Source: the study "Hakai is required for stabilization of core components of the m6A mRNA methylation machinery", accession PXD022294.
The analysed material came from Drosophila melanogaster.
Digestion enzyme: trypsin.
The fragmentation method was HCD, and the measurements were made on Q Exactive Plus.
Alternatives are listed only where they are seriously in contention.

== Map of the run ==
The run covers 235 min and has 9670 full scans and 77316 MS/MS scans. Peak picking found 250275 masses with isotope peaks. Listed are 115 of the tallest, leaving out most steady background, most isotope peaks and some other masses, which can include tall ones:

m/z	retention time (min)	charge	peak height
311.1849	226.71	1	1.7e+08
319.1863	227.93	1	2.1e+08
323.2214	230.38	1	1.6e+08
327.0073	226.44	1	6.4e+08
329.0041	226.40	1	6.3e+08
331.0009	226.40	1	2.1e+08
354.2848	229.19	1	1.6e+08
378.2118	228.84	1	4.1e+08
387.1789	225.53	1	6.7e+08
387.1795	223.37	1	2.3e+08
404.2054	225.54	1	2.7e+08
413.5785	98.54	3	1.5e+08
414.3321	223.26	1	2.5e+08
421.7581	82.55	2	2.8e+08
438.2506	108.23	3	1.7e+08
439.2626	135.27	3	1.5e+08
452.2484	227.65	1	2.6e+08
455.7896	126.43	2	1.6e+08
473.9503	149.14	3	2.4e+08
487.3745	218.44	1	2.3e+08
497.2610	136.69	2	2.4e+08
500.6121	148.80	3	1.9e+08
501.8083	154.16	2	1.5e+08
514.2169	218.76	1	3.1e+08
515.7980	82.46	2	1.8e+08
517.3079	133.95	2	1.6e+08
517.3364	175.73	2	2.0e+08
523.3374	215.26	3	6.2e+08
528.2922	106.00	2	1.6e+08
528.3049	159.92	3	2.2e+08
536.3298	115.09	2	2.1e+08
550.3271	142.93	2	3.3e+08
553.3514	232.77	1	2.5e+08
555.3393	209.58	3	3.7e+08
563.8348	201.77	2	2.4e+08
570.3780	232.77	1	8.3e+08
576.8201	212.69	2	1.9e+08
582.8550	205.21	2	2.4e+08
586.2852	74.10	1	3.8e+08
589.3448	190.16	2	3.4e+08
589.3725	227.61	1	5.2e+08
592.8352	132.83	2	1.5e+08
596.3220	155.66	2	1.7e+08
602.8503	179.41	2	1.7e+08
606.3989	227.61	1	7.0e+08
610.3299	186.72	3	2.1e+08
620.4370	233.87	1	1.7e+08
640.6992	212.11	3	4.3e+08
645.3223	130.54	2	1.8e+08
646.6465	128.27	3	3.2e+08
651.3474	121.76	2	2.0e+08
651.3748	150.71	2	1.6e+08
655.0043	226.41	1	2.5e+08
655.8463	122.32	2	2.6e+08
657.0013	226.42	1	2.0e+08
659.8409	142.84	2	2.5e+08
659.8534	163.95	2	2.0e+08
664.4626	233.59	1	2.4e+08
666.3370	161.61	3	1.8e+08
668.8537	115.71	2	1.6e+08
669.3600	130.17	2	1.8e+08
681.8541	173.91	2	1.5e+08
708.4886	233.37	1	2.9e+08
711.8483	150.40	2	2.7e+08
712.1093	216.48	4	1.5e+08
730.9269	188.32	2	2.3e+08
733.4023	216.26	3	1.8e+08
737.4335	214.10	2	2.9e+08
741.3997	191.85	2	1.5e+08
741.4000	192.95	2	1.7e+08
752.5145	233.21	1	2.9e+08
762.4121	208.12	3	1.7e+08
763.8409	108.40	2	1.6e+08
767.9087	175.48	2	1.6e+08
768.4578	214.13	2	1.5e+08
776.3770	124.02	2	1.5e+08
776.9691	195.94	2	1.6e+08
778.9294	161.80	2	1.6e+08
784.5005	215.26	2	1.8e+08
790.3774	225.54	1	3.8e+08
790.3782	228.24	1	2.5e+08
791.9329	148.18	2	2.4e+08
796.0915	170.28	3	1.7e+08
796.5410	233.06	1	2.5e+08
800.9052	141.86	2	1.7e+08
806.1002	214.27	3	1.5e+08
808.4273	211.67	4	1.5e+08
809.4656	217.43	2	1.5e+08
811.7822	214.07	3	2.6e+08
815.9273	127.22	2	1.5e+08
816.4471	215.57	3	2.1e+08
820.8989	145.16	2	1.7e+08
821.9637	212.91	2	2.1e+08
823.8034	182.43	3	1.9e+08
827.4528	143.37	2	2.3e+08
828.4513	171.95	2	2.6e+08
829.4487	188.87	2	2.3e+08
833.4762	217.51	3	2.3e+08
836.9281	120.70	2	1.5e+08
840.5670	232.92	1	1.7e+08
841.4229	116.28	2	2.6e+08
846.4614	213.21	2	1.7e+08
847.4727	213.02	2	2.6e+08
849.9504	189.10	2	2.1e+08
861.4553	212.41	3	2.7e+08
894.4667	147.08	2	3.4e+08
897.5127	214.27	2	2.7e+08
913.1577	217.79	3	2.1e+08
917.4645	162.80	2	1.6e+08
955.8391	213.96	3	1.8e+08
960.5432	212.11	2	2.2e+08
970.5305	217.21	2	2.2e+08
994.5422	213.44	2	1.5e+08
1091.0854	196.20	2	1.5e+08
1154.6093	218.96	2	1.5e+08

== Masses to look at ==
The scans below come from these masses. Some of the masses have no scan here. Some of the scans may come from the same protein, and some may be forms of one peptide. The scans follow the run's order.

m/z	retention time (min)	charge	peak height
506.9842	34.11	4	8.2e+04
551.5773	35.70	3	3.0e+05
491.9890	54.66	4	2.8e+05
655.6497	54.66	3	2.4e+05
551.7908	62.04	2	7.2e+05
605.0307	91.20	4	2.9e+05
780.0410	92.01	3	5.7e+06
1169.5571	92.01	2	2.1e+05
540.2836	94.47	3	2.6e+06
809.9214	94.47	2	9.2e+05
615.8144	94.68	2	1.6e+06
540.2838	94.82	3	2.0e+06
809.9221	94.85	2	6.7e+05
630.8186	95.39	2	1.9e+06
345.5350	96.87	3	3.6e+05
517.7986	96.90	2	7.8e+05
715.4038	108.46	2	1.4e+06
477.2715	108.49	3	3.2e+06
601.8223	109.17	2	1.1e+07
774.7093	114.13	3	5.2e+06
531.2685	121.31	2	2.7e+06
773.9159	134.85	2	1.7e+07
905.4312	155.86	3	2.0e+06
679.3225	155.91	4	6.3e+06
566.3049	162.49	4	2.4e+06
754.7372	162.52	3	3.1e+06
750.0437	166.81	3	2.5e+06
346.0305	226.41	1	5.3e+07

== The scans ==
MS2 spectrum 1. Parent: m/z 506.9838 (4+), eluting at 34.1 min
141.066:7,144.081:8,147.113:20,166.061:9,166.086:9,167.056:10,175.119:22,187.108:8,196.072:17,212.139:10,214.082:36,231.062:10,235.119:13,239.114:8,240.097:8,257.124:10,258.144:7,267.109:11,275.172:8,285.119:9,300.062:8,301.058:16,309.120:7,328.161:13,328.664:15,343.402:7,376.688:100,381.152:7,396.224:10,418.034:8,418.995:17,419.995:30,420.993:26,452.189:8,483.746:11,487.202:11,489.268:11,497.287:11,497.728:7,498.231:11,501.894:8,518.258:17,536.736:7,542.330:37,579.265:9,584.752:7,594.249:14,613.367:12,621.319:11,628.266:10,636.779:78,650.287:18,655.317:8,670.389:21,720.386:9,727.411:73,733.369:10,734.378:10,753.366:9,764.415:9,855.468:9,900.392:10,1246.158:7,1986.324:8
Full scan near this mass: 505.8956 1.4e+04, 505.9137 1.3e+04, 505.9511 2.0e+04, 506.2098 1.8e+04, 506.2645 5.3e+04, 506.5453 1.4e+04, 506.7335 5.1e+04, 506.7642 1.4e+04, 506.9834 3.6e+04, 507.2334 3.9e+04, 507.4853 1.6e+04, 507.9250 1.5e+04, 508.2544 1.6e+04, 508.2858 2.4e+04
Ions assigned: 147.113 y1, 518.258 y5, 655.317 y6, 328.161 y6 2+, 376.688 y7 2+, 650.287 b5, 900.392 b7, 579.265 b9 2+, 636.779 b10 2+, 628.266 b10-NH3 2+, 328.664 y6 2+ M+1
What it could be:
- NTRYDYSKEDPHEAGNK as its M+1 isotope (probable, 90%)
From: LD32453p (Q4QQB8)

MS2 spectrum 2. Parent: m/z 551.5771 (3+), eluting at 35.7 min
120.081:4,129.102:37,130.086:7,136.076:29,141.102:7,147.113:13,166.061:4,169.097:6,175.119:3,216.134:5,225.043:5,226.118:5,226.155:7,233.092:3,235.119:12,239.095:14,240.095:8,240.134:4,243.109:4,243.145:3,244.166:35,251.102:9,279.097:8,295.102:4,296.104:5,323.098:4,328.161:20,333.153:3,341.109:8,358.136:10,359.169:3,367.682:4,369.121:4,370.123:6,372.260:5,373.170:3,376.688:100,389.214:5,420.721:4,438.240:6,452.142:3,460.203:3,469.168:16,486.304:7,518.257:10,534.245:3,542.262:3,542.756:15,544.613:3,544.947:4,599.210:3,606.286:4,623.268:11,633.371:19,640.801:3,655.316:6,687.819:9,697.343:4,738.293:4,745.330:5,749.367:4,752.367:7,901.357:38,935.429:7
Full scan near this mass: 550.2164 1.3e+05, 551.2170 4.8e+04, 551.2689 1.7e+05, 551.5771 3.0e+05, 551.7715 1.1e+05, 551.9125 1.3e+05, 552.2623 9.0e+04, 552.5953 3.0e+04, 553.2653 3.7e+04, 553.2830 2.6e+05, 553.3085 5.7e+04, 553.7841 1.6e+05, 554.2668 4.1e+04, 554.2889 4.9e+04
Ions assigned: 147.113 y1, 389.214 y4, 518.257 y5, 655.316 y6, 328.161 y6 2+, 752.367 y7, 376.688 y7 2+, 606.286 y11 2+, 687.819 y12 2+, 745.330 y13 2+, 279.097 b2, 901.357 b7, 129.102 y1-H2O, 130.086 y1-NH3, 243.145 y2-H2O, 367.682 y7-H2O 2+, 251.102 a2, 216.134 int. SK, 235.119 int. PH, 243.109 int. AGN, 373.170 int. KED, 460.203 int. SKED, 136.076 Imm-Y
What it could be:
- YDYSKEDPHEAGNK (secure, 99%)
From: LD32453p (Q4QQB8)

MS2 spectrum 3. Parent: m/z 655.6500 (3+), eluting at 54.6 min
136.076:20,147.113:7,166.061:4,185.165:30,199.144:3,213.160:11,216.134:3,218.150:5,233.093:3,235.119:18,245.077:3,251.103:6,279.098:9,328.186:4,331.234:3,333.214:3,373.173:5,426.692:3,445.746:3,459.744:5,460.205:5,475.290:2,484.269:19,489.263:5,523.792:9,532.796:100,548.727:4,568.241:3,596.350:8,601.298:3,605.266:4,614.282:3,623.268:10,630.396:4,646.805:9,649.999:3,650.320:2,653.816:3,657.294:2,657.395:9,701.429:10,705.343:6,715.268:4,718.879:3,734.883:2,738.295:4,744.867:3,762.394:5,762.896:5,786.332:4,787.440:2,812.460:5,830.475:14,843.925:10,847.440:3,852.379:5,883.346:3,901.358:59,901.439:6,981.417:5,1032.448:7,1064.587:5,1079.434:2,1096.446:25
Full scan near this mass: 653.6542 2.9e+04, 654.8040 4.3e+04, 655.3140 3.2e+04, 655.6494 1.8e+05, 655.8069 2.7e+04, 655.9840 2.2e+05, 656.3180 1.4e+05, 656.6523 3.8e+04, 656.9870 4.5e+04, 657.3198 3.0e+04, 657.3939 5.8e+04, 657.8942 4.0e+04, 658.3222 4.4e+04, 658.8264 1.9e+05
Compared with scan 2, the neutral mass is about 312.22 Da heavier. Shared peaks include that scan's b2, b7 and y1. Moved by the same mass, divided by the ion's charge: that scan's y4 to 701.429 (y7 here), y5 to 830.475 (y8 here), y6 2+ to 484.269 (y9 2+ here), y7 to 1064.587 (y10 here), y7 2+ to 532.796 (y10 2+ here).
Ions assigned: 147.113 y1, 218.150 y2, 331.234 y3, 630.396 y6, 701.429 y7, 830.475 y8, 484.269 y9 2+, 1064.587 y10, 532.796 y10 2+, 718.879 y13 2+, 762.394 y14 2+, 843.925 y15 2+, 901.439 y16 2+, 601.298 y16 3+, 279.098 b2, 657.294 b5, 786.332 b6, 901.358 b7, 568.241 b9 2+, 812.460 y8-H2O, 523.792 y10-H2O 2+, 883.346 b7-H2O, 251.103 a2, 216.134 int. SK, 235.119 int. PH, 245.077 int. ED, 373.173 int. KED, 460.205 int. SKED, 136.076 Imm-Y, 762.896 y14 2+ M+1
What it could be:
- YDYSKEDPHEAGNKLAK (secure, 99%)
From: LD32453p (Q4QQB8)
Likely co-fragmented peptide: VIDEM(ox)DDAASVK, charge 2, m/z 654.80; its peaks: 213.160 b2, 328.186 b3, 333.214 y3, 475.290 y5, 705.343 y7, 852.379 y8, 981.417 y9, 1096.446 y10

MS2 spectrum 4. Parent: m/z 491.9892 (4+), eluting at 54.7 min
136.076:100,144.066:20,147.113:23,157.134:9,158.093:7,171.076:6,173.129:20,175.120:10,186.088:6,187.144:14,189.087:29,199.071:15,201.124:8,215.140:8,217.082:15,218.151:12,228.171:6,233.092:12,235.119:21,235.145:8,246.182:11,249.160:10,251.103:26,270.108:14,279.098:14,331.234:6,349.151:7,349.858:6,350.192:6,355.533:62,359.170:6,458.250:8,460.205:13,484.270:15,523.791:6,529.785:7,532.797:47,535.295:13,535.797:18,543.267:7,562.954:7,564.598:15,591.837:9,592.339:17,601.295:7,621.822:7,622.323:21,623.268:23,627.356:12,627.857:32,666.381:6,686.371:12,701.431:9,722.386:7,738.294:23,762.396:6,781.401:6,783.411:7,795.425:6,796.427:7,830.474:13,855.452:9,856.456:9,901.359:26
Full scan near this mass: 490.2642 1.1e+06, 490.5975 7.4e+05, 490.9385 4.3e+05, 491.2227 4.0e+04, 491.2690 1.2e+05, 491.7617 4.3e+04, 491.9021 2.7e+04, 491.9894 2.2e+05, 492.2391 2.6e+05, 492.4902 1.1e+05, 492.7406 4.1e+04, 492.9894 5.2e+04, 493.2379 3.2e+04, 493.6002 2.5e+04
Same neutral mass as scan 3, in a different charge state and at about the same time. Shared peaks include that scan's y2, y3, y7, y8, y9 2+, y10 2+, y14 2+ and y16 3+.
Ions assigned: 147.113 y1, 218.151 y2, 331.234 y3, 701.431 y7, 830.474 y8, 484.270 y9 2+, 532.797 y10 2+, 355.533 y10 3+, 762.396 y14 2+, 562.954 y15 3+, 601.295 y16 3+, 279.098 b2, 901.359 b7, 201.124 y2-NH3, 523.791 y10-H2O 2+, 251.103 a2, 235.119 int. PH, 460.205 int. SKED, 136.076 Imm-Y
What it could be:
- YDYSKEDPHEAGNKLAK (secure, 99%)
From: LD32453p (Q4QQB8)

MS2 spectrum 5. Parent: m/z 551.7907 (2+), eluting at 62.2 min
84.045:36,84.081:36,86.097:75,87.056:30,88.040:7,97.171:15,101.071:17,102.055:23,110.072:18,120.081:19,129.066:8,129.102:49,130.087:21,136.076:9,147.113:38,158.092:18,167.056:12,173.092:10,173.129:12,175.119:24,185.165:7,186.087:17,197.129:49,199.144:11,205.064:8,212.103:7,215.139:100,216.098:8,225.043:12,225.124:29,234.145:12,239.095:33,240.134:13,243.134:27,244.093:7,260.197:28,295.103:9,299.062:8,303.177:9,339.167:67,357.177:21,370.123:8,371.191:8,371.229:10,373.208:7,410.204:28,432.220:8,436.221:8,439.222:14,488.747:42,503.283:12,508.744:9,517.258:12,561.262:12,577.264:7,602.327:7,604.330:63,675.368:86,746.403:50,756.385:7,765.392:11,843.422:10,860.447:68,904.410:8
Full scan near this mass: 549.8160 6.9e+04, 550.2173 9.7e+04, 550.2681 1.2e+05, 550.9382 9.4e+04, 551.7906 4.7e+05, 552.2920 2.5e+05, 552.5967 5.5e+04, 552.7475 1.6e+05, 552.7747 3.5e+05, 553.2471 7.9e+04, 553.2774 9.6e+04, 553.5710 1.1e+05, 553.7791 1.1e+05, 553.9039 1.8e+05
Ions assigned: 147.113 y1, 260.197 y2, 503.283 y4, 604.330 y5, 675.368 y6, 746.403 y7, 860.447 y8, 243.134 b2, 357.177 b3, 129.102 y1-H2O, 130.087 y1-NH3, 371.229 y3-H2O, 843.422 y8-NH3, 225.124 b2-H2O, 339.167 b3-H2O, 410.204 b4-H2O, 102.055 a1, 215.139 a2, 158.092 int. NA-CO, 173.092 int. AT, 186.087 int. NA, 216.098 int. TN, 244.093 int. NE, 84.045 Imm-E-H2O, 84.081 Imm-K-NH3, 86.097 Imm-L/I, 87.056 Imm-N
What it could be:
- ELNAATNEIK (secure, 99%)
From: LD32453p (Q4QQB8)

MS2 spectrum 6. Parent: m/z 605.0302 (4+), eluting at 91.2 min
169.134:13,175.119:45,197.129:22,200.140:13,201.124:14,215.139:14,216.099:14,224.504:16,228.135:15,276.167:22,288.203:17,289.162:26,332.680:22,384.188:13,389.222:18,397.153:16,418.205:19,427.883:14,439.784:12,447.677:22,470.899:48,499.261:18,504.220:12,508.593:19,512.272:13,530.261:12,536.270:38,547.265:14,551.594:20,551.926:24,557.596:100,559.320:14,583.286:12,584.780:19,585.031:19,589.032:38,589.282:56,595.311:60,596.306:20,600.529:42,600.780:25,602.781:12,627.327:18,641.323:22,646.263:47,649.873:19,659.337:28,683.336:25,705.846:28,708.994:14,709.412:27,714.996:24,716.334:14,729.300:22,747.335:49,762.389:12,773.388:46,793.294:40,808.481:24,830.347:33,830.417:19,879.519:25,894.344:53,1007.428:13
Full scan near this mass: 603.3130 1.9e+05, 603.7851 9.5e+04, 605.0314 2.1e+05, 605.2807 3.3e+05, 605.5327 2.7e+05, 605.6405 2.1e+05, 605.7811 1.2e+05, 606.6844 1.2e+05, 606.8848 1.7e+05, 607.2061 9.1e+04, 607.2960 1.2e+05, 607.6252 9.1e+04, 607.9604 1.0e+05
Ions assigned: 175.119 y1, 289.162 y2, 418.205 y3, 646.263 y4, 793.294 y5, 397.153 y5 2+, 894.344 y6, 447.677 y6 2+, 1007.428 y7, 504.220 y7 2+, 557.596 y12 3+, 747.335 b6, 641.323 b10 2+, 427.883 b10 3+, 705.846 b11 2+, 470.899 b11 3+, 762.389 b12 2+, 508.593 b12 3+, 729.300 y5-CH4SO, 830.347 y6-CH4SO, 683.336 b6-CH4SO, 589.032 precursor-CH4SO 4+, 600.529 precursor-H2O 4+, 600.780 precursor-NH3 4+, 197.129 int. LT-H2O, 200.140 int. NL-CO, 215.139 int. LT, 228.135 int. NL, 589.282 precursor-CH4SO 4+ M+1
What it could be:
- M(ox)KENLDLRQHELTM(ox)C(nem)ENR (secure, 99%)
From: LD32453p (Q4QQB8)

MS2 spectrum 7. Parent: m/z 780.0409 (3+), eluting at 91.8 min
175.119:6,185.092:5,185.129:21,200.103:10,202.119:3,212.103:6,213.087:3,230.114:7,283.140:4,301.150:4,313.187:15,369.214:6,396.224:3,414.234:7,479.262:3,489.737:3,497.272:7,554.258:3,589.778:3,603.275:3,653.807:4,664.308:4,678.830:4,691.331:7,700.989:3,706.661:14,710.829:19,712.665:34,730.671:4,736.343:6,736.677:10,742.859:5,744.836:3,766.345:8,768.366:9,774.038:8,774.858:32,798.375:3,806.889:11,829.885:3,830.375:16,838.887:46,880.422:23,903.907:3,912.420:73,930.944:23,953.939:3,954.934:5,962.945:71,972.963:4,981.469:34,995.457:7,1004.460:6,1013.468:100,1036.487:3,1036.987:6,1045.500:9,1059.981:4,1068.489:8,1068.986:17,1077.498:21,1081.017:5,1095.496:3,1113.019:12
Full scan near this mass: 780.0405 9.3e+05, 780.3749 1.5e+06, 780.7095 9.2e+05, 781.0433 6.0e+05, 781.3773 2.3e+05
Ions assigned: 175.119 y1, 736.343 y5, 489.737 y7 2+, 554.258 y8 2+, 589.778 y9 2+, 653.807 y10 2+, 710.829 y11 2+, 774.858 y12 2+, 838.887 y13 2+, 912.420 y14 2+, 962.945 y15 2+, 1013.468 y16 2+, 1077.498 y17 2+, 1113.019 y18 2+, 185.129 b2, 313.187 b3, 414.234 b4, 678.830 y11-CH4SO 2+, 742.859 y12-CH4SO 2+, 766.345 y12-NH3 2+, 806.889 y13-CH4SO 2+, 829.885 y13-H2O 2+, 830.375 y13-NH3 2+, 880.422 y14-CH4SO 2+, 903.907 y14-NH3 2+, 930.944 y15-CH4SO 2+, 953.939 y15-H2O 2+, 981.469 y16-CH4SO 2+, 1004.460 y16-H2O 2+, 1045.500 y17-CH4SO 2+, 1068.489 y17-H2O 2+, 1068.986 y17-NH3 2+, 1081.017 y18-CH4SO 2+, 396.224 b4-H2O, 497.272 b5-H2O, 774.038 precursor-H2O 3+, 200.103 int. AQ, 202.119 int. QT-CO, 212.103 int. QT-H2O, 230.114 int. QT, 283.140 int. AQT-H2O, 301.150 int. AQT
What it could be:
- LAQTTFQQNQAEIEEM(ox)RER (secure, 99%)
From: LD32453p (Q4QQB8)

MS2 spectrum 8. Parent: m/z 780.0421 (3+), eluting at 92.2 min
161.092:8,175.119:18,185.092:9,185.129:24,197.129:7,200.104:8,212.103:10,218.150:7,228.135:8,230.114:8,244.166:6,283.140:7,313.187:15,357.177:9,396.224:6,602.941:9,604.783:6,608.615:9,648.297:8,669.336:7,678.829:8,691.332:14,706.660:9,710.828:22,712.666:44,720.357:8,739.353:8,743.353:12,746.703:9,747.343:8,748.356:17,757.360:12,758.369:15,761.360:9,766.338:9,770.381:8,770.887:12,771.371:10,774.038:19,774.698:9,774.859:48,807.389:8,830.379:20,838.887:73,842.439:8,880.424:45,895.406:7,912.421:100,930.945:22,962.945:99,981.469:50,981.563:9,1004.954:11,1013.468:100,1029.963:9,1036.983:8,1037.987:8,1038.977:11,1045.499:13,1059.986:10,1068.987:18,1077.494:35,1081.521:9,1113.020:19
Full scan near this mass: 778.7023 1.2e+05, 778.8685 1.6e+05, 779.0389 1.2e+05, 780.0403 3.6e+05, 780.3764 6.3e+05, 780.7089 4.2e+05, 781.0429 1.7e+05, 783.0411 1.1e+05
The same precursor as scan 7 and at about the same time. Shared peaks include scan 7's y11 2+, y12 2+, y13 2+, y14 2+, y15 2+, y16 2+, y17 2+ and y18 2+.
Ions assigned: 175.119 y1, 710.828 y11 2+, 774.859 y12 2+, 838.887 y13 2+, 912.421 y14 2+, 962.945 y15 2+, 1013.468 y16 2+, 1077.494 y17 2+, 1113.020 y18 2+, 185.129 b2, 313.187 b3, 678.829 y11-CH4SO 2+, 766.338 y12-NH3 2+, 830.379 y13-NH3 2+, 880.424 y14-CH4SO 2+, 930.945 y15-CH4SO 2+, 981.469 y16-CH4SO 2+, 1004.954 y16-NH3 2+, 1045.499 y17-CH4SO 2+, 1068.987 y17-NH3 2+, 396.224 b4-H2O, 774.038 precursor-H2O 3+, 200.104 int. AQ, 212.103 int. QT-H2O, 230.114 int. QT
What it could be:
- LAQTTFQQNQAEIEEM(ox)RER (secure, 99%)
From: LD32453p (Q4QQB8)

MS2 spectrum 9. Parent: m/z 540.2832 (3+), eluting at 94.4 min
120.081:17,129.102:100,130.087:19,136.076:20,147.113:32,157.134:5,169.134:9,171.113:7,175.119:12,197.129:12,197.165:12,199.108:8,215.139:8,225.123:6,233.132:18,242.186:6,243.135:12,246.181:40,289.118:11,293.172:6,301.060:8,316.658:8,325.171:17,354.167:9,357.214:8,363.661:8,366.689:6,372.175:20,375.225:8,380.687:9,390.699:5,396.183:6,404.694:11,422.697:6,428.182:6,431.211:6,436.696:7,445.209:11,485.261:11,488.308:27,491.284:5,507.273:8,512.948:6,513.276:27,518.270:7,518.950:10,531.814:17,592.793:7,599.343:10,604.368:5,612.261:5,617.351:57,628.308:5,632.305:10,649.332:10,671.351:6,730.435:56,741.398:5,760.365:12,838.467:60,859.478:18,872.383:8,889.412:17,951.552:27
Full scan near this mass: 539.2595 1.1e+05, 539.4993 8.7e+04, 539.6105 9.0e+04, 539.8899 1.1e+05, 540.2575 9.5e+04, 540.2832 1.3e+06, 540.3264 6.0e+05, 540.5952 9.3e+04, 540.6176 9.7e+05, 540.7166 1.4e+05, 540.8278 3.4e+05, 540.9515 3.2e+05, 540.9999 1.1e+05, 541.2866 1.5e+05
Ions assigned: 147.113 y1, 246.181 y2, 375.225 y3, 488.308 y4, 617.351 y5, 730.435 y6, 859.478 y7, 518.270 b4, 632.305 b5, 316.658 b5 2+, 760.365 b6, 380.687 b6 2+, 889.412 b7, 445.209 b7 2+, 129.102 y1-H2O, 130.087 y1-NH3, 357.214 y3-H2O, 599.343 y5-H2O, 671.351 y11-NH3 2+, 197.129 b2-CH4SO, 372.175 b6-NH3 2+, 872.383 b7-NH3, 436.696 b7-NH3 2+, 233.132 a2, 518.950 precursor-CH4SO 3+, 215.139 int. EI-CO, 225.123 int. EI-H2O, 243.135 int. EI, 485.261 int. EIEL
What it could be:
- M(ox)LKENQEIELEVK (secure, 99%)
From: LD32453p (Q4QQB8)
Likely co-fragmented peptide: KISFLASSVK, charge 2, m/z 540.33; its peaks: 242.186 b2, 491.284 y5, 604.368 y6, 838.467 y8, 951.552 y9

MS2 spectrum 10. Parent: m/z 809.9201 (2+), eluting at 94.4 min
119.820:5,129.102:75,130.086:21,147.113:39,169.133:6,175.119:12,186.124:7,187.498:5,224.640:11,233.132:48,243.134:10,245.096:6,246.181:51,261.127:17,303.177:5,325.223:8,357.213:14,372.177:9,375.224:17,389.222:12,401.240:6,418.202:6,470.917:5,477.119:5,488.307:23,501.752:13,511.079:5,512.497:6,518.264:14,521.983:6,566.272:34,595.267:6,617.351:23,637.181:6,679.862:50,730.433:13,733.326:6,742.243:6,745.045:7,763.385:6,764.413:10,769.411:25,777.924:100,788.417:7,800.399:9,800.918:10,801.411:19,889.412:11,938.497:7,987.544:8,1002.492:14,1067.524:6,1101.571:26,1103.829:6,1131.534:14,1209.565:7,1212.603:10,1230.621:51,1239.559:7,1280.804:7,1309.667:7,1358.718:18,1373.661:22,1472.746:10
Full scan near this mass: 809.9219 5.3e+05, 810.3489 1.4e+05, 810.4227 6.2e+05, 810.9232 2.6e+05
The same neutral mass as scan 9, in a different charge state and at about the same time. The peaks in common include scan 9's b4, b7, y1, y2, y3, y4, y5 and y6.
Ions assigned: 147.113 y1, 246.181 y2, 375.224 y3, 488.307 y4, 617.351 y5, 730.433 y6, 987.544 y8, 1101.571 y9, 1230.621 y10, 1358.718 y11, 679.862 y11 2+, 261.127 b2, 389.222 b3, 518.264 b4, 889.412 b7, 1002.492 b8, 501.752 b8 2+, 1131.534 b9, 566.272 b9 2+, 1373.661 b11, 129.102 y1-H2O, 130.086 y1-NH3, 357.213 y3-H2O, 1212.603 y10-H2O, 325.223 b3-CH4SO, 372.177 b6-NH3 2+, 938.497 b8-CH4SO, 1309.667 b11-CH4SO, 233.132 a2, 777.924 precursor-CH4SO 2+, 800.918 precursor-H2O 2+, 801.411 precursor-NH3 2+, 243.134 int. EI
What it could be:
- M(ox)LKENQEIELEVK (secure, 99%)
From: LD32453p (Q4QQB8)

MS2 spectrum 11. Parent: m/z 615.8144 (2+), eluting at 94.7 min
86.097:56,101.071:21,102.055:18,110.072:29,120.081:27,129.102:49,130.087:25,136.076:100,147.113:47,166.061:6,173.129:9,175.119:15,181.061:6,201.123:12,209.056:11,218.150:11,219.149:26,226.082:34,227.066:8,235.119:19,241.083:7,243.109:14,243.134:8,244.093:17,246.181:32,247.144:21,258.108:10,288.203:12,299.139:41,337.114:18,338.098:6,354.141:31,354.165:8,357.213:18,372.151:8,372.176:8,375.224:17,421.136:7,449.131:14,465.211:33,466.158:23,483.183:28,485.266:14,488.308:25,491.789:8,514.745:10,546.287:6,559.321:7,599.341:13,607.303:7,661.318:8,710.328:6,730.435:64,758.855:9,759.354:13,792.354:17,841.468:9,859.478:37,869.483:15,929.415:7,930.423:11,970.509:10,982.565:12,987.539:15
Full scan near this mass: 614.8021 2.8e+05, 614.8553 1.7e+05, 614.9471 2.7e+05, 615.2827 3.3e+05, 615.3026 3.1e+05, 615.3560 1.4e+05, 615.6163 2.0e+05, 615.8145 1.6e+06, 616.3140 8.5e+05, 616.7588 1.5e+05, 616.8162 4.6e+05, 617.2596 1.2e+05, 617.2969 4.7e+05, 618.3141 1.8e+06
Relative to scan 10, the neutral mass is about 388.21 Da lighter. Recurring here: scan 10's y1, y2, y3, y4, y6 and y8.
Ions assigned: 147.113 y1, 246.181 y2, 375.224 y3, 488.308 y4, 730.435 y6, 859.478 y7, 987.539 y8, 244.093 b2, 372.151 b3, 129.102 y1-H2O, 130.087 y1-NH3, 357.213 y3-H2O, 599.341 y5-H2O, 841.468 y7-H2O, 970.509 y8-NH3, 485.266 y8-H2O 2+, 226.082 b2-H2O, 227.066 b2-NH3, 354.141 b3-H2O, 483.183 b4-H2O, 102.055 a1, 607.303 precursor-NH3 2+, 243.109 int. NQ, 243.134 int. EI, 258.108 int. QE, 354.165 int. EIE-H2O, 372.176 int. EIE, 86.097 Imm-L/I, 101.071 Imm-Q
What it could be:
- ENQEIELEVK (secure, 99%)
From: LD32453p (Q4QQB8)

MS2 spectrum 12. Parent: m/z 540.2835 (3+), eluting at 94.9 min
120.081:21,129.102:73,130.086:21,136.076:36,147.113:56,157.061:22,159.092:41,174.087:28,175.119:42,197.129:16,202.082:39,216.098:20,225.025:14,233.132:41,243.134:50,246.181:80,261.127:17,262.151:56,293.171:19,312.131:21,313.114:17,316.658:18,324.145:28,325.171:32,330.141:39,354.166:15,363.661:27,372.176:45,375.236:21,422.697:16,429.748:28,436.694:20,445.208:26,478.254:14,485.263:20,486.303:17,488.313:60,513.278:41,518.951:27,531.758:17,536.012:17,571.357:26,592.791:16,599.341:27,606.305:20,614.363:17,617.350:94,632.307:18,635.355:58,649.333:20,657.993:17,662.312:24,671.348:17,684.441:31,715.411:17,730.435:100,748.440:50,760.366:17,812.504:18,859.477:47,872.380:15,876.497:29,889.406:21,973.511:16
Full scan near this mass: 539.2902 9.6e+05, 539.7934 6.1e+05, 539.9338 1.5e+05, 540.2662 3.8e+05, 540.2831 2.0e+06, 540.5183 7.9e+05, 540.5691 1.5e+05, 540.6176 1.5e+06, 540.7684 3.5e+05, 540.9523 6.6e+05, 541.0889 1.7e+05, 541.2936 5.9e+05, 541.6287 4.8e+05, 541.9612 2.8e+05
The same precursor as scan 9 and at about the same time. Recurring here: scan 9's b7, b7 2+, y1, y2, y4, y5, y6 and y7.
Ions assigned: 147.113 y1, 246.181 y2, 488.313 y4, 617.350 y5, 730.435 y6, 859.477 y7, 261.127 b2, 632.307 b5, 316.658 b5 2+, 760.366 b6, 889.406 b7, 445.208 b7 2+, 129.102 y1-H2O, 130.086 y1-NH3, 599.341 y5-H2O, 485.263 y8-H2O 2+, 671.348 y11-NH3 2+, 197.129 b2-CH4SO, 372.176 b6-NH3 2+, 872.380 b7-NH3, 436.694 b7-NH3 2+, 233.132 a2, 518.951 precursor-CH4SO 3+
What it could be:
- M(ox)LKENQEIELEVK (secure, 99%)
From: LD32453p (Q4QQB8)

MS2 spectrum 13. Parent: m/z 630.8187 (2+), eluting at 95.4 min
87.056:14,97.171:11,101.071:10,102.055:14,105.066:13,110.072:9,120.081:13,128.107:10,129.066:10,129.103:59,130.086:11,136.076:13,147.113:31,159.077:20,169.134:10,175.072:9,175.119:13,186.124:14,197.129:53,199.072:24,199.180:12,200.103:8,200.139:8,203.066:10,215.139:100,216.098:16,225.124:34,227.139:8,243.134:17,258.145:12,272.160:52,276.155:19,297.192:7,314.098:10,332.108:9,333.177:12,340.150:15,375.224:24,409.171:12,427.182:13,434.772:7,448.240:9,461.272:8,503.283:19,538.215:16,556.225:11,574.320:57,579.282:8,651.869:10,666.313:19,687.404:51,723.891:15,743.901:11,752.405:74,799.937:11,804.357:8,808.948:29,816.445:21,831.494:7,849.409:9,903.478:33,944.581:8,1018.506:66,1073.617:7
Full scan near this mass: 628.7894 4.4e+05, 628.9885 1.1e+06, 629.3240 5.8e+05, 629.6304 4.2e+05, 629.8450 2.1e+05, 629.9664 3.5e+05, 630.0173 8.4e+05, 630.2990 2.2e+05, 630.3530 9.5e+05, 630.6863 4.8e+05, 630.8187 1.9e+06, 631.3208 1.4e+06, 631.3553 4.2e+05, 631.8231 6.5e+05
Ions assigned: 147.113 y1, 276.155 y2, 375.224 y3, 503.283 y4, 574.320 y5, 687.404 y6, 816.445 y7, 903.478 y8, 1018.506 y9, 243.134 b2, 129.103 y1-H2O, 130.086 y1-NH3, 258.145 y2-H2O, 225.124 b2-H2O, 340.150 b3-H2O, 427.182 b4-H2O, 556.225 b5-H2O, 102.055 a1, 215.139 a2, 175.072 int. DS-CO, 200.103 int. AQ, 203.066 int. DS, 314.098 int. DSE-H2O, 332.108 int. DSE, 101.071 Imm-Q
What it could be:
- EIDSEIAQVEK (secure, 99%)
From: LD32453p (Q4QQB8)
Likely co-fragmented peptide: TGLIGGSGTAEIELKKGEK, charge 3, m/z 630.02; its peaks: 159.077 b2, 272.160 b3, 333.177 y3, 461.272 y4, 831.494 y7, 944.581 y8, 1073.617 y9

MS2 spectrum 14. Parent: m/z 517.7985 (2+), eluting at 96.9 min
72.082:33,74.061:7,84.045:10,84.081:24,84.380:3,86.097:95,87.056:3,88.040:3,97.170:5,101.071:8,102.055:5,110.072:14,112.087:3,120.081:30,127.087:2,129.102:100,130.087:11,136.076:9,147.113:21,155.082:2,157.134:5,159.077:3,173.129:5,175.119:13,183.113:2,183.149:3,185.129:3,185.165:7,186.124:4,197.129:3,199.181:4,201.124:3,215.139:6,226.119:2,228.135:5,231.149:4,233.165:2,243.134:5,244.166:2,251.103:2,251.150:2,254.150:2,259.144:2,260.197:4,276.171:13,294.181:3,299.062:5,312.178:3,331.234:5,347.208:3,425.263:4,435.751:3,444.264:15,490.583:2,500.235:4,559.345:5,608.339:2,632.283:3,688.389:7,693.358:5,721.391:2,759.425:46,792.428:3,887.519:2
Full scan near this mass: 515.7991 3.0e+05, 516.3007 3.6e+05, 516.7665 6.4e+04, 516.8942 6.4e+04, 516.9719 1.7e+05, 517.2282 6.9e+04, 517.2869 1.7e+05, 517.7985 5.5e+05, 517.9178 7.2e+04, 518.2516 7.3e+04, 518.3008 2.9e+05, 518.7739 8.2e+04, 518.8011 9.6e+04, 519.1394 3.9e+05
Ions assigned: 147.113 y1, 260.197 y2, 331.234 y3, 559.345 y5, 688.389 y6, 759.425 y7, 887.519 y8, 444.264 y8 2+, 276.171 b2, 347.208 b3, 129.102 y1-H2O, 130.087 y1-NH3, 435.751 y8-NH3 2+, 259.144 b2-NH3, 157.134 int. AL-CO, 185.129 int. AL, 215.139 int. EL-CO, 243.134 int. EL, 84.045 Imm-E-H2O, 84.081 Imm-K-NH3, 86.097 Imm-L/I, 88.040 Imm-D, 102.055 Imm-E, 120.081 Imm-F
What it could be:
- FKAELDALK (secure, 99%)
From: LD32453p (Q4QQB8)

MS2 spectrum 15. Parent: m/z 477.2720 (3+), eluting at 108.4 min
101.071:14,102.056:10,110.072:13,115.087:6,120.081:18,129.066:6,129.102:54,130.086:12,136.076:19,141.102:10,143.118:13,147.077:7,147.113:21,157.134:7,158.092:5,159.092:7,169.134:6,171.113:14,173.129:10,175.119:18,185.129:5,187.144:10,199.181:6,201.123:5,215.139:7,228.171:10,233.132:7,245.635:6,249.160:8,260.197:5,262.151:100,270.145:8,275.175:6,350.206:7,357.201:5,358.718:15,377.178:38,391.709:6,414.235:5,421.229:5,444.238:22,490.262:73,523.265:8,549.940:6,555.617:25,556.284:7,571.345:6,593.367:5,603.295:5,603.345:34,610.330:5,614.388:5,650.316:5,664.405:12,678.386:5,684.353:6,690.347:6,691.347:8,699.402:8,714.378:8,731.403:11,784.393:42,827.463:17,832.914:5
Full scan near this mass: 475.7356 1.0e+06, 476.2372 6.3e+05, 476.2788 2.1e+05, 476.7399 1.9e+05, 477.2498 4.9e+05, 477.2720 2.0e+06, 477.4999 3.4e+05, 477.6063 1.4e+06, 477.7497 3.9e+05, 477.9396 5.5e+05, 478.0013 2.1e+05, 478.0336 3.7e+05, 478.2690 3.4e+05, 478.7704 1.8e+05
Ions assigned: 175.119 y1, 262.151 y2, 377.178 y3, 490.262 y4, 245.635 y4 2+, 603.345 y5, 731.403 y6, 228.171 b2, 571.345 b5, 699.402 b6, 350.206 b6 2+, 827.463 b7, 414.235 b7 2+, 158.092 y1-NH3, 714.378 y6-NH3, 357.201 y6-H2O 2+, 421.229 y7-H2O 2+, 187.144 int. TL-CO, 215.139 int. TL, 101.071 Imm-Q, 102.056 Imm-E
What it could be:
- VKTLEQQIIDSR (secure, 99%)
From: LD32453p (Q4QQB8)

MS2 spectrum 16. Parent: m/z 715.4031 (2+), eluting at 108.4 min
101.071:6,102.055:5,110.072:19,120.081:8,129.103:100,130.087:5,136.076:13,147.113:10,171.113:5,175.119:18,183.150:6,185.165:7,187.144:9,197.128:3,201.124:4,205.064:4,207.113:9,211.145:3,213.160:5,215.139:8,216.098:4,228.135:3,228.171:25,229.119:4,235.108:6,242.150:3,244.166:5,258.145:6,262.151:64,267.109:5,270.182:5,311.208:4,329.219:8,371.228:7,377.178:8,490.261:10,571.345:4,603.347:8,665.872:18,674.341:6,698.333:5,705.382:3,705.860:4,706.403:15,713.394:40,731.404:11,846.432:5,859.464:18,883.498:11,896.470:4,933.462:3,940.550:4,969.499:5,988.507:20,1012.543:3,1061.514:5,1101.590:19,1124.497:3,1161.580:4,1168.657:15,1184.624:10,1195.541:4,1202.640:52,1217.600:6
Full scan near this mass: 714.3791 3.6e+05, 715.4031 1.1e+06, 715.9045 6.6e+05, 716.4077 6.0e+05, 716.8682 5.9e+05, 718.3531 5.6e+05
Same neutral mass as scan 15, at another charge and at about the same time. Shared peaks include that scan's b2, b5, y1, y2, y3, y4, y5 and y6.
Ions assigned: 175.119 y1, 262.151 y2, 377.178 y3, 490.261 y4, 603.347 y5, 731.404 y6, 859.464 y7, 988.507 y8, 1101.590 y9, 1202.640 y10, 665.872 y11 2+, 228.171 b2, 329.219 b3, 571.345 b5, 940.550 b8, 1168.657 b10, 713.394 y6-H2O, 1184.624 y10-H2O, 211.145 b2-NH3, 311.208 b3-H2O, 706.403 precursor-H2O 2+, 187.144 int. TL-CO, 197.128 int. TL-H2O, 201.124 int. ID-CO, 215.139 int. TL, 229.119 int. ID, 242.150 int. QI, 101.071 Imm-Q, 102.055 Imm-E
What it could be:
- VKTLEQQIIDSR (secure, 99%)
From: LD32453p (Q4QQB8)

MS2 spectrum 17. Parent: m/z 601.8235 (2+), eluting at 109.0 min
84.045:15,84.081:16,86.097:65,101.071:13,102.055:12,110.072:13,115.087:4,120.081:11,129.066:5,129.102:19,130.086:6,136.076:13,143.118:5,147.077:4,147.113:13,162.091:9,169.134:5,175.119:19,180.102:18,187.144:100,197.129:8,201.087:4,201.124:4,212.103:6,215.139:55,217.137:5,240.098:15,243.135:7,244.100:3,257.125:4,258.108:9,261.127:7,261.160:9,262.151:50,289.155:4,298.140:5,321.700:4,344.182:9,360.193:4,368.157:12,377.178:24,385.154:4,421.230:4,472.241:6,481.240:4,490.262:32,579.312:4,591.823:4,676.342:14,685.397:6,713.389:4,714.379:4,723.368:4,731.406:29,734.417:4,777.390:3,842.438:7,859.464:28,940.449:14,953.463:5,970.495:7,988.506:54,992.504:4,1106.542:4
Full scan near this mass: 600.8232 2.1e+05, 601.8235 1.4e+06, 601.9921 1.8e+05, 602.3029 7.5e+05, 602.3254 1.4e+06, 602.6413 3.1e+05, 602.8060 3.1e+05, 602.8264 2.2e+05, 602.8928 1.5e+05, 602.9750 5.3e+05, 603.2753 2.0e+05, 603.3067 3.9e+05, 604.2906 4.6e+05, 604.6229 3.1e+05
Against scan 16, the neutral mass is about 227.16 Da lighter. Shared peaks include that scan's y1, y2, y3, y4, y6, y7 and y8. Shifted by that mass: scan 16's b5 to 344.182 (b3 here), b8 to 713.389 (b6 here).
Ions assigned: 175.119 y1, 262.151 y2, 377.178 y3, 490.262 y4, 731.406 y6, 859.464 y7, 988.506 y8, 215.139 b2, 344.182 b3, 472.241 b4, 713.389 b6, 714.379 y6-NH3, 842.438 y7-NH3, 421.230 y7-H2O 2+, 970.495 y8-H2O, 197.129 b2-H2O, 187.144 a2, 240.098 int. EQ-H2O, 243.135 int. LE, 257.125 int. QQ, 258.108 int. EQ, 84.045 Imm-E-H2O, 86.097 Imm-L/I, 101.071 Imm-Q, 102.055 Imm-E
What it could be:
- TLEQQIIDSR (secure, 99%)
From: LD32453p (Q4QQB8)

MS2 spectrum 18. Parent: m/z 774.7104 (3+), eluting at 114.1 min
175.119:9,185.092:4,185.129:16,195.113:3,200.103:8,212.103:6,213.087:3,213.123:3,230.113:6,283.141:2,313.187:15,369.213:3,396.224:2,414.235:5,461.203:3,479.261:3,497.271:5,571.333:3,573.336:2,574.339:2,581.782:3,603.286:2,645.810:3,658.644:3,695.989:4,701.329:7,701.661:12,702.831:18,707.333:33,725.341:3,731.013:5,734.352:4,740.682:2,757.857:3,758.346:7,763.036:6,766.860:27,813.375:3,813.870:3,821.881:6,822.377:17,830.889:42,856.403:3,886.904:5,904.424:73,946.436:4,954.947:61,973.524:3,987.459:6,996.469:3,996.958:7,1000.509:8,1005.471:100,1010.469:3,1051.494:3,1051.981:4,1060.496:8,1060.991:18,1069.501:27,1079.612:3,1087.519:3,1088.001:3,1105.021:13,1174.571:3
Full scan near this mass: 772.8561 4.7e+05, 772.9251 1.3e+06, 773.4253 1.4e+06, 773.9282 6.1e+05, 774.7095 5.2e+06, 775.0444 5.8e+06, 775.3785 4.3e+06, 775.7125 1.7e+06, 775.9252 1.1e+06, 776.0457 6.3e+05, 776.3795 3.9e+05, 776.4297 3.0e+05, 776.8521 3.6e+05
Relative to scan 7, the neutral mass is about 15.99 Da lighter. The peaks in common include that scan's b2, b3, b4 and y1. Moved by the same mass, divided by the ion's charge: that scan's y9 2+ to 581.782, y10 2+ to 645.810, y11 2+ to 702.831, y12 2+ to 766.860, y13 2+ to 830.889.
Ions assigned: 175.119 y1, 581.782 y9 2+, 645.810 y10 2+, 702.831 y11 2+, 766.860 y12 2+, 830.889 y13 2+, 904.424 y14 2+, 954.947 y15 2+, 1005.471 y16 2+, 1069.501 y17 2+, 1105.021 y18 2+, 185.129 b2, 313.187 b3, 414.235 b4, 757.857 y12-H2O 2+, 758.346 y12-NH3 2+, 821.881 y13-H2O 2+, 822.377 y13-NH3 2+, 946.436 y15-NH3 2+, 996.469 y16-H2O 2+, 996.958 y16-NH3 2+, 1060.496 y17-H2O 2+, 1060.991 y17-NH3 2+, 396.224 b4-H2O, 497.271 b5-H2O, 200.103 int. AQ, 212.103 int. QT-H2O, 230.113 int. QT
What it could be:
- LAQTTFQQNQAEIEEMRER (secure, 99%)
From: LD32453p (Q4QQB8)

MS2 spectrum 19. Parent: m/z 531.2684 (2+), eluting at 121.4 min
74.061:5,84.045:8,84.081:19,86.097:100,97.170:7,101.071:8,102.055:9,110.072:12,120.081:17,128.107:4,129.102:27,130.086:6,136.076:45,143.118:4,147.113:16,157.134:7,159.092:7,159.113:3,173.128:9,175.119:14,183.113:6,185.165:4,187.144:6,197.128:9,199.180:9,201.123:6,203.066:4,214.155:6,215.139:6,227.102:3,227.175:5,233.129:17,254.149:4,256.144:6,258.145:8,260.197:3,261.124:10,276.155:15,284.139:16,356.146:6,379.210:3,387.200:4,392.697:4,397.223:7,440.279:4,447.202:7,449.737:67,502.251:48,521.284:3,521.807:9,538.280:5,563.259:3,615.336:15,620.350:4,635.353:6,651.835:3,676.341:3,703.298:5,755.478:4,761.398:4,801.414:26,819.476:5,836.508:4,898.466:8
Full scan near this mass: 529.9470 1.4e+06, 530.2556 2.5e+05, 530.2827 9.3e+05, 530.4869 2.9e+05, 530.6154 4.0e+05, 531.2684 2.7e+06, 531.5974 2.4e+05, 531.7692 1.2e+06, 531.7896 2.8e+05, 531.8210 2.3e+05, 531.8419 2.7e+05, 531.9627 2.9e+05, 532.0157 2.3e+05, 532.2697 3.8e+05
Ions assigned: 147.113 y1, 276.155 y2, 502.251 y4, 615.336 y5, 801.414 y6, 898.466 y7, 449.737 y7 2+, 261.124 b2, 447.202 b3, 129.102 y1-H2O, 130.086 y1-NH3, 258.145 y2-H2O, 392.697 y6-NH3 2+, 233.129 a2, 227.102 int. PE, 256.144 int. PW-CO, 284.139 int. PW, 356.146 int. PEE, 397.223 int. PWI, 84.045 Imm-E-H2O, 84.081 Imm-K-NH3, 86.097 Imm-L/I, 102.055 Imm-E, 136.076 Imm-Y, 159.092 Imm-W
What it could be:
- YPWIPEEK (secure, 99%)
From: LD32453p (Q4QQB8)

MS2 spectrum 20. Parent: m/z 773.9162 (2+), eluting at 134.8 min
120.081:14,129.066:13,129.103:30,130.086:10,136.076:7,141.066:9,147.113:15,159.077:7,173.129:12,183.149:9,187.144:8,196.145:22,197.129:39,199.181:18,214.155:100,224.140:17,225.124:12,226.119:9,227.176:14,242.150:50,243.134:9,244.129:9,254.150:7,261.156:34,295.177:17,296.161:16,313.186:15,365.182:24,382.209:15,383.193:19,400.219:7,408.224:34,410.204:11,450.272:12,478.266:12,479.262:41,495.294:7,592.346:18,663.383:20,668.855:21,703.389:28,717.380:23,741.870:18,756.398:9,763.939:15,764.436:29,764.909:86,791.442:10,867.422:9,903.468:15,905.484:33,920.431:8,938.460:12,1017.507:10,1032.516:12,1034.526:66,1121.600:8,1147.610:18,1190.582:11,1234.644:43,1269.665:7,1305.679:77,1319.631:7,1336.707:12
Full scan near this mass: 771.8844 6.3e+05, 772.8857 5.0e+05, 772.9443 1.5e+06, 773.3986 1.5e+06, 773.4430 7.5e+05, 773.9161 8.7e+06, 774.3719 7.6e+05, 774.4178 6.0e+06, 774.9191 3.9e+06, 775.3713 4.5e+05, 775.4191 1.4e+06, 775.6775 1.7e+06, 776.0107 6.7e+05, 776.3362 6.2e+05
Ions assigned: 147.113 y1, 261.156 y2, 408.224 y3, 479.262 y4, 592.346 y5, 663.383 y6, 791.442 y7, 905.484 y8, 1034.526 y9, 1147.610 y10, 1234.644 y11, 1305.679 y12, 242.150 b2, 313.186 b3, 400.219 b4, 129.103 y1-H2O, 130.086 y1-NH3, 244.129 y2-NH3, 1017.507 y9-NH3, 224.140 b2-H2O, 225.124 b2-NH3, 295.177 b3-H2O, 296.161 b3-NH3, 382.209 b4-H2O, 383.193 b4-NH3, 495.294 b5-H2O, 867.422 b8-NH3, 938.460 b9-NH3, 1121.600 b11-H2O, 214.155 a2, 764.909 precursor-H2O 2+, 141.066 int. AS-H2O, 159.077 int. AS, 243.134 int. IE, 120.081 Imm-F
What it could be:
- QIASIENQALAFNK (secure, 99%)
From: LD32453p (Q4QQB8)

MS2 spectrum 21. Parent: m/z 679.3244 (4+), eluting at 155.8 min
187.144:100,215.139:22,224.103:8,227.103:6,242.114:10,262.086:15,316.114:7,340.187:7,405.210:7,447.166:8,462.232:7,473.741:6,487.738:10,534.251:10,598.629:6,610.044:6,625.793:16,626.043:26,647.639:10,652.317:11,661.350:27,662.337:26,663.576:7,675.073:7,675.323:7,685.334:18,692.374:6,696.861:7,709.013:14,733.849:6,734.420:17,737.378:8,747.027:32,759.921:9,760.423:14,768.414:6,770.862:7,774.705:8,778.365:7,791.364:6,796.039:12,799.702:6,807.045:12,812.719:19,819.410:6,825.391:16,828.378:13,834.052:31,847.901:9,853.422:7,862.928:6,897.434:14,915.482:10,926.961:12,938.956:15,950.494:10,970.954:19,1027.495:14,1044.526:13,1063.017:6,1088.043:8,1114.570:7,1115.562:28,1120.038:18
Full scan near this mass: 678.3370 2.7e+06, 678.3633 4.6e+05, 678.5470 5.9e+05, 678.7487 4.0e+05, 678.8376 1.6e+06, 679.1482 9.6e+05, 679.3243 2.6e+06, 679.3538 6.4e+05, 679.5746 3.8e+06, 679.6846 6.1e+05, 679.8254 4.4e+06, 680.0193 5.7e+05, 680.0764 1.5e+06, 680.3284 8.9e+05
Ions assigned: 405.210 y3, 534.251 y4, 462.232 y7 2+, 733.849 y11 2+, 791.364 y12 2+, 847.901 y13 2+, 897.434 y14 2+, 598.629 y14 3+, 970.954 y15 2+, 647.639 y15 3+, 1027.495 y16 2+, 685.334 y16 3+, 1063.017 y17 2+, 709.013 y17 3+, 1120.038 y18 2+, 747.027 y18 3+, 796.039 y19 3+, 834.052 y20 3+, 625.793 y20 4+, 215.139 b2, 938.956 y15-CH4SO 2+, 1088.043 y18-CH4SO 2+, 1115.562 b10-H2O, 187.144 a2, 675.073 precursor-NH3 4+, 262.086 int. NM(ox), 447.166 int. NM(ox)NA, 626.043 y20 4+ M+1, 675.323 precursor-NH3 4+ M+1
What it could be:
- TLNM(ox)NAIM(ox)VLDREEENFKETER (secure, 99%)
From: LD32453p (Q4QQB8)

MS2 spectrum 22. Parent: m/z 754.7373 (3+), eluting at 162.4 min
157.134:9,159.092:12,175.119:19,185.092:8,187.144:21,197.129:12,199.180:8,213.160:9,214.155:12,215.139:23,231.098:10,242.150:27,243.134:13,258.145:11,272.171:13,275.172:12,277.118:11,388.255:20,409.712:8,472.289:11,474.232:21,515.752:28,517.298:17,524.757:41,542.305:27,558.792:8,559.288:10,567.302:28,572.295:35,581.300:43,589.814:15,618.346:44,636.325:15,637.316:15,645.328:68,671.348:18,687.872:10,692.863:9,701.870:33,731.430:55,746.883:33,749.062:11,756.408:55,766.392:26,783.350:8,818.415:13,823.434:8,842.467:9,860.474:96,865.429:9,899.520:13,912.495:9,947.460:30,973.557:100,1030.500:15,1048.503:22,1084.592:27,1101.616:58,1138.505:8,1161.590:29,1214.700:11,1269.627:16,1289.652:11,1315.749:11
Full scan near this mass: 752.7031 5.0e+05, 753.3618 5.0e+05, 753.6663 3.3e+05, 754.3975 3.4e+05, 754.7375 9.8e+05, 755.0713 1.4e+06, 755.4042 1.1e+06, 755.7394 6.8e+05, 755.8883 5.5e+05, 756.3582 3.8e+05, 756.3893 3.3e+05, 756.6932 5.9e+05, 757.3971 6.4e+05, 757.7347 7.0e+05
Ions assigned: 275.172 y2, 388.255 y3, 517.298 y4, 618.346 y5, 731.430 y6, 860.474 y7, 973.557 y8, 1101.616 y9, 1214.700 y10, 1315.749 y11, 542.305 b4, 671.348 b5, 818.415 b6, 409.712 b6 2+, 947.460 b7, 474.232 b7 2+, 1048.503 b8, 524.757 b8 2+, 1161.590 b9, 581.300 b9 2+, 1289.652 b10, 645.328 b10 2+, 701.870 b11 2+, 766.392 b12 2+, 258.145 y2-NH3, 842.467 y7-H2O, 1084.592 y9-NH3, 1030.500 b8-H2O, 515.752 b8-H2O 2+, 572.295 b9-H2O 2+, 636.325 b10-H2O 2+, 692.863 b11-H2O 2+, 749.062 precursor-NH3 3+, 187.144 int. TL-CO, 197.129 int. TL-H2O, 214.155 int. LQ-CO, 215.139 int. TL, 231.098 int. ET, 242.150 int. LQ, 243.134 int. LE, 277.118 int. EF
What it could be:
- KREQEFETLQLEITELQK (secure, 99%)
From: LD32453p (Q4QQB8)

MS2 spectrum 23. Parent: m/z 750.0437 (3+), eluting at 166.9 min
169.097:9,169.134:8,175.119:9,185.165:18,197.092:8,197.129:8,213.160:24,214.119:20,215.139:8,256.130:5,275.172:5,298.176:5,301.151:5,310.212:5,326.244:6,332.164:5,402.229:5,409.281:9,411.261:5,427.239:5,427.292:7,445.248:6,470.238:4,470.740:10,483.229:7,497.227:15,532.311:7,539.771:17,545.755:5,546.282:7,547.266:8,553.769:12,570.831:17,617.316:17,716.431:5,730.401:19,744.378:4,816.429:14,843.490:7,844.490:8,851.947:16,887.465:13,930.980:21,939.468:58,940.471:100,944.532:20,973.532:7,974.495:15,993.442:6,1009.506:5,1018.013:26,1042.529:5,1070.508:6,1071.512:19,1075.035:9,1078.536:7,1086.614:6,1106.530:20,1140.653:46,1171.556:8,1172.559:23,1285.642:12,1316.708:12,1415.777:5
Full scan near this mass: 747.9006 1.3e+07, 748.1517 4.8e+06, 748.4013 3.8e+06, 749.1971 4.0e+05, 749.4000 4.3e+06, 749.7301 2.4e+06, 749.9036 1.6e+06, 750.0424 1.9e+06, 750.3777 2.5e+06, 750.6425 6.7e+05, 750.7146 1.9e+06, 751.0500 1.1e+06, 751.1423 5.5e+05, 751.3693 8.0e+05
Ions assigned: 275.172 y2, 532.311 y4, 716.431 y6, 844.490 y7, 973.532 y8, 1086.614 y9, 1316.708 y11, 1415.777 y12, 816.429 y14 2+, 851.947 y15 2+, 887.465 y16 2+, 930.980 y17 2+, 974.495 y18 2+, 1018.013 y19 2+, 1075.035 y20 2+, 214.119 b2, 301.151 b3, 1009.506 y19-NH3 2+, 197.092 b2-NH3, 744.378 precursor-NH3 3+
What it could be:
- VNSSSAASEVTELEQAIKEQK (probable, 90%)
From: LD32453p (Q4QQB8)

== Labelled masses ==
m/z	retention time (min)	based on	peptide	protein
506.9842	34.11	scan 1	NTRYDYSKEDPHEAGNK as its M+1 isotope	LD32453p (Q4QQB8)
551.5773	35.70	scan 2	YDYSKEDPHEAGNK	LD32453p (Q4QQB8)
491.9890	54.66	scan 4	YDYSKEDPHEAGNKLAK	LD32453p (Q4QQB8)
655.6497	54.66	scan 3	YDYSKEDPHEAGNKLAK	LD32453p (Q4QQB8)
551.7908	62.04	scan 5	ELNAATNEIK	LD32453p (Q4QQB8)
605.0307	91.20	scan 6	M(ox)KENLDLRQHELTM(ox)C(nem)ENR	LD32453p (Q4QQB8)
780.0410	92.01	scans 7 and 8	LAQTTFQQNQAEIEEM(ox)RER	LD32453p (Q4QQB8)
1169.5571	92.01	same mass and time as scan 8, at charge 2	LAQTTFQQNQAEIEEM(ox)RER	LD32453p (Q4QQB8)
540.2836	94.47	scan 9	M(ox)LKENQEIELEVK	LD32453p (Q4QQB8)
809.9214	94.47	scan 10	M(ox)LKENQEIELEVK	LD32453p (Q4QQB8)
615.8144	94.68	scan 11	ENQEIELEVK	LD32453p (Q4QQB8)
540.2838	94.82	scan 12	M(ox)LKENQEIELEVK	LD32453p (Q4QQB8)
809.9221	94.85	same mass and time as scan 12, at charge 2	M(ox)LKENQEIELEVK	LD32453p (Q4QQB8)
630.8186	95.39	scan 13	EIDSEIAQVEK	LD32453p (Q4QQB8)
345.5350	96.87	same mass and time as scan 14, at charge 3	FKAELDALK	LD32453p (Q4QQB8)
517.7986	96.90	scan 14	FKAELDALK	LD32453p (Q4QQB8)
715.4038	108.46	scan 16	VKTLEQQIIDSR	LD32453p (Q4QQB8)
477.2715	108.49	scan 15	VKTLEQQIIDSR	LD32453p (Q4QQB8)
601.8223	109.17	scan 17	TLEQQIIDSR	LD32453p (Q4QQB8)
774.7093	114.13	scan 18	LAQTTFQQNQAEIEEMRER	LD32453p (Q4QQB8)
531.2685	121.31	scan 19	YPWIPEEK	LD32453p (Q4QQB8)
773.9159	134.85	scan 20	QIASIENQALAFNK	LD32453p (Q4QQB8)
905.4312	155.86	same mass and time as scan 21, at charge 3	TLNM(ox)NAIM(ox)VLDREEENFKETER	LD32453p (Q4QQB8)
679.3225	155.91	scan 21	TLNM(ox)NAIM(ox)VLDREEENFKETER	LD32453p (Q4QQB8)
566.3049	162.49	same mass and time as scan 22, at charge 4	KREQEFETLQLEITELQK	LD32453p (Q4QQB8)
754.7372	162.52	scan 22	KREQEFETLQLEITELQK	LD32453p (Q4QQB8)
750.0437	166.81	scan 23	VNSSSAASEVTELEQAIKEQK	LD32453p (Q4QQB8)
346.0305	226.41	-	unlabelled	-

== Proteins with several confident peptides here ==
- Scans 1, 2, 3, 4, 5, 6, 7, 8, 9, 10, 11, 12, 13, 14, 15, 16, 17, 18, 19, 20, 21, 22 and 23: 17 peptides of LD32453p (Q4QQB8). These scans cover residues 699-772, 799-808, 823-840, 859-888, 908-920, 947-954, 961-980 and 991-1012 of its 1190 residues.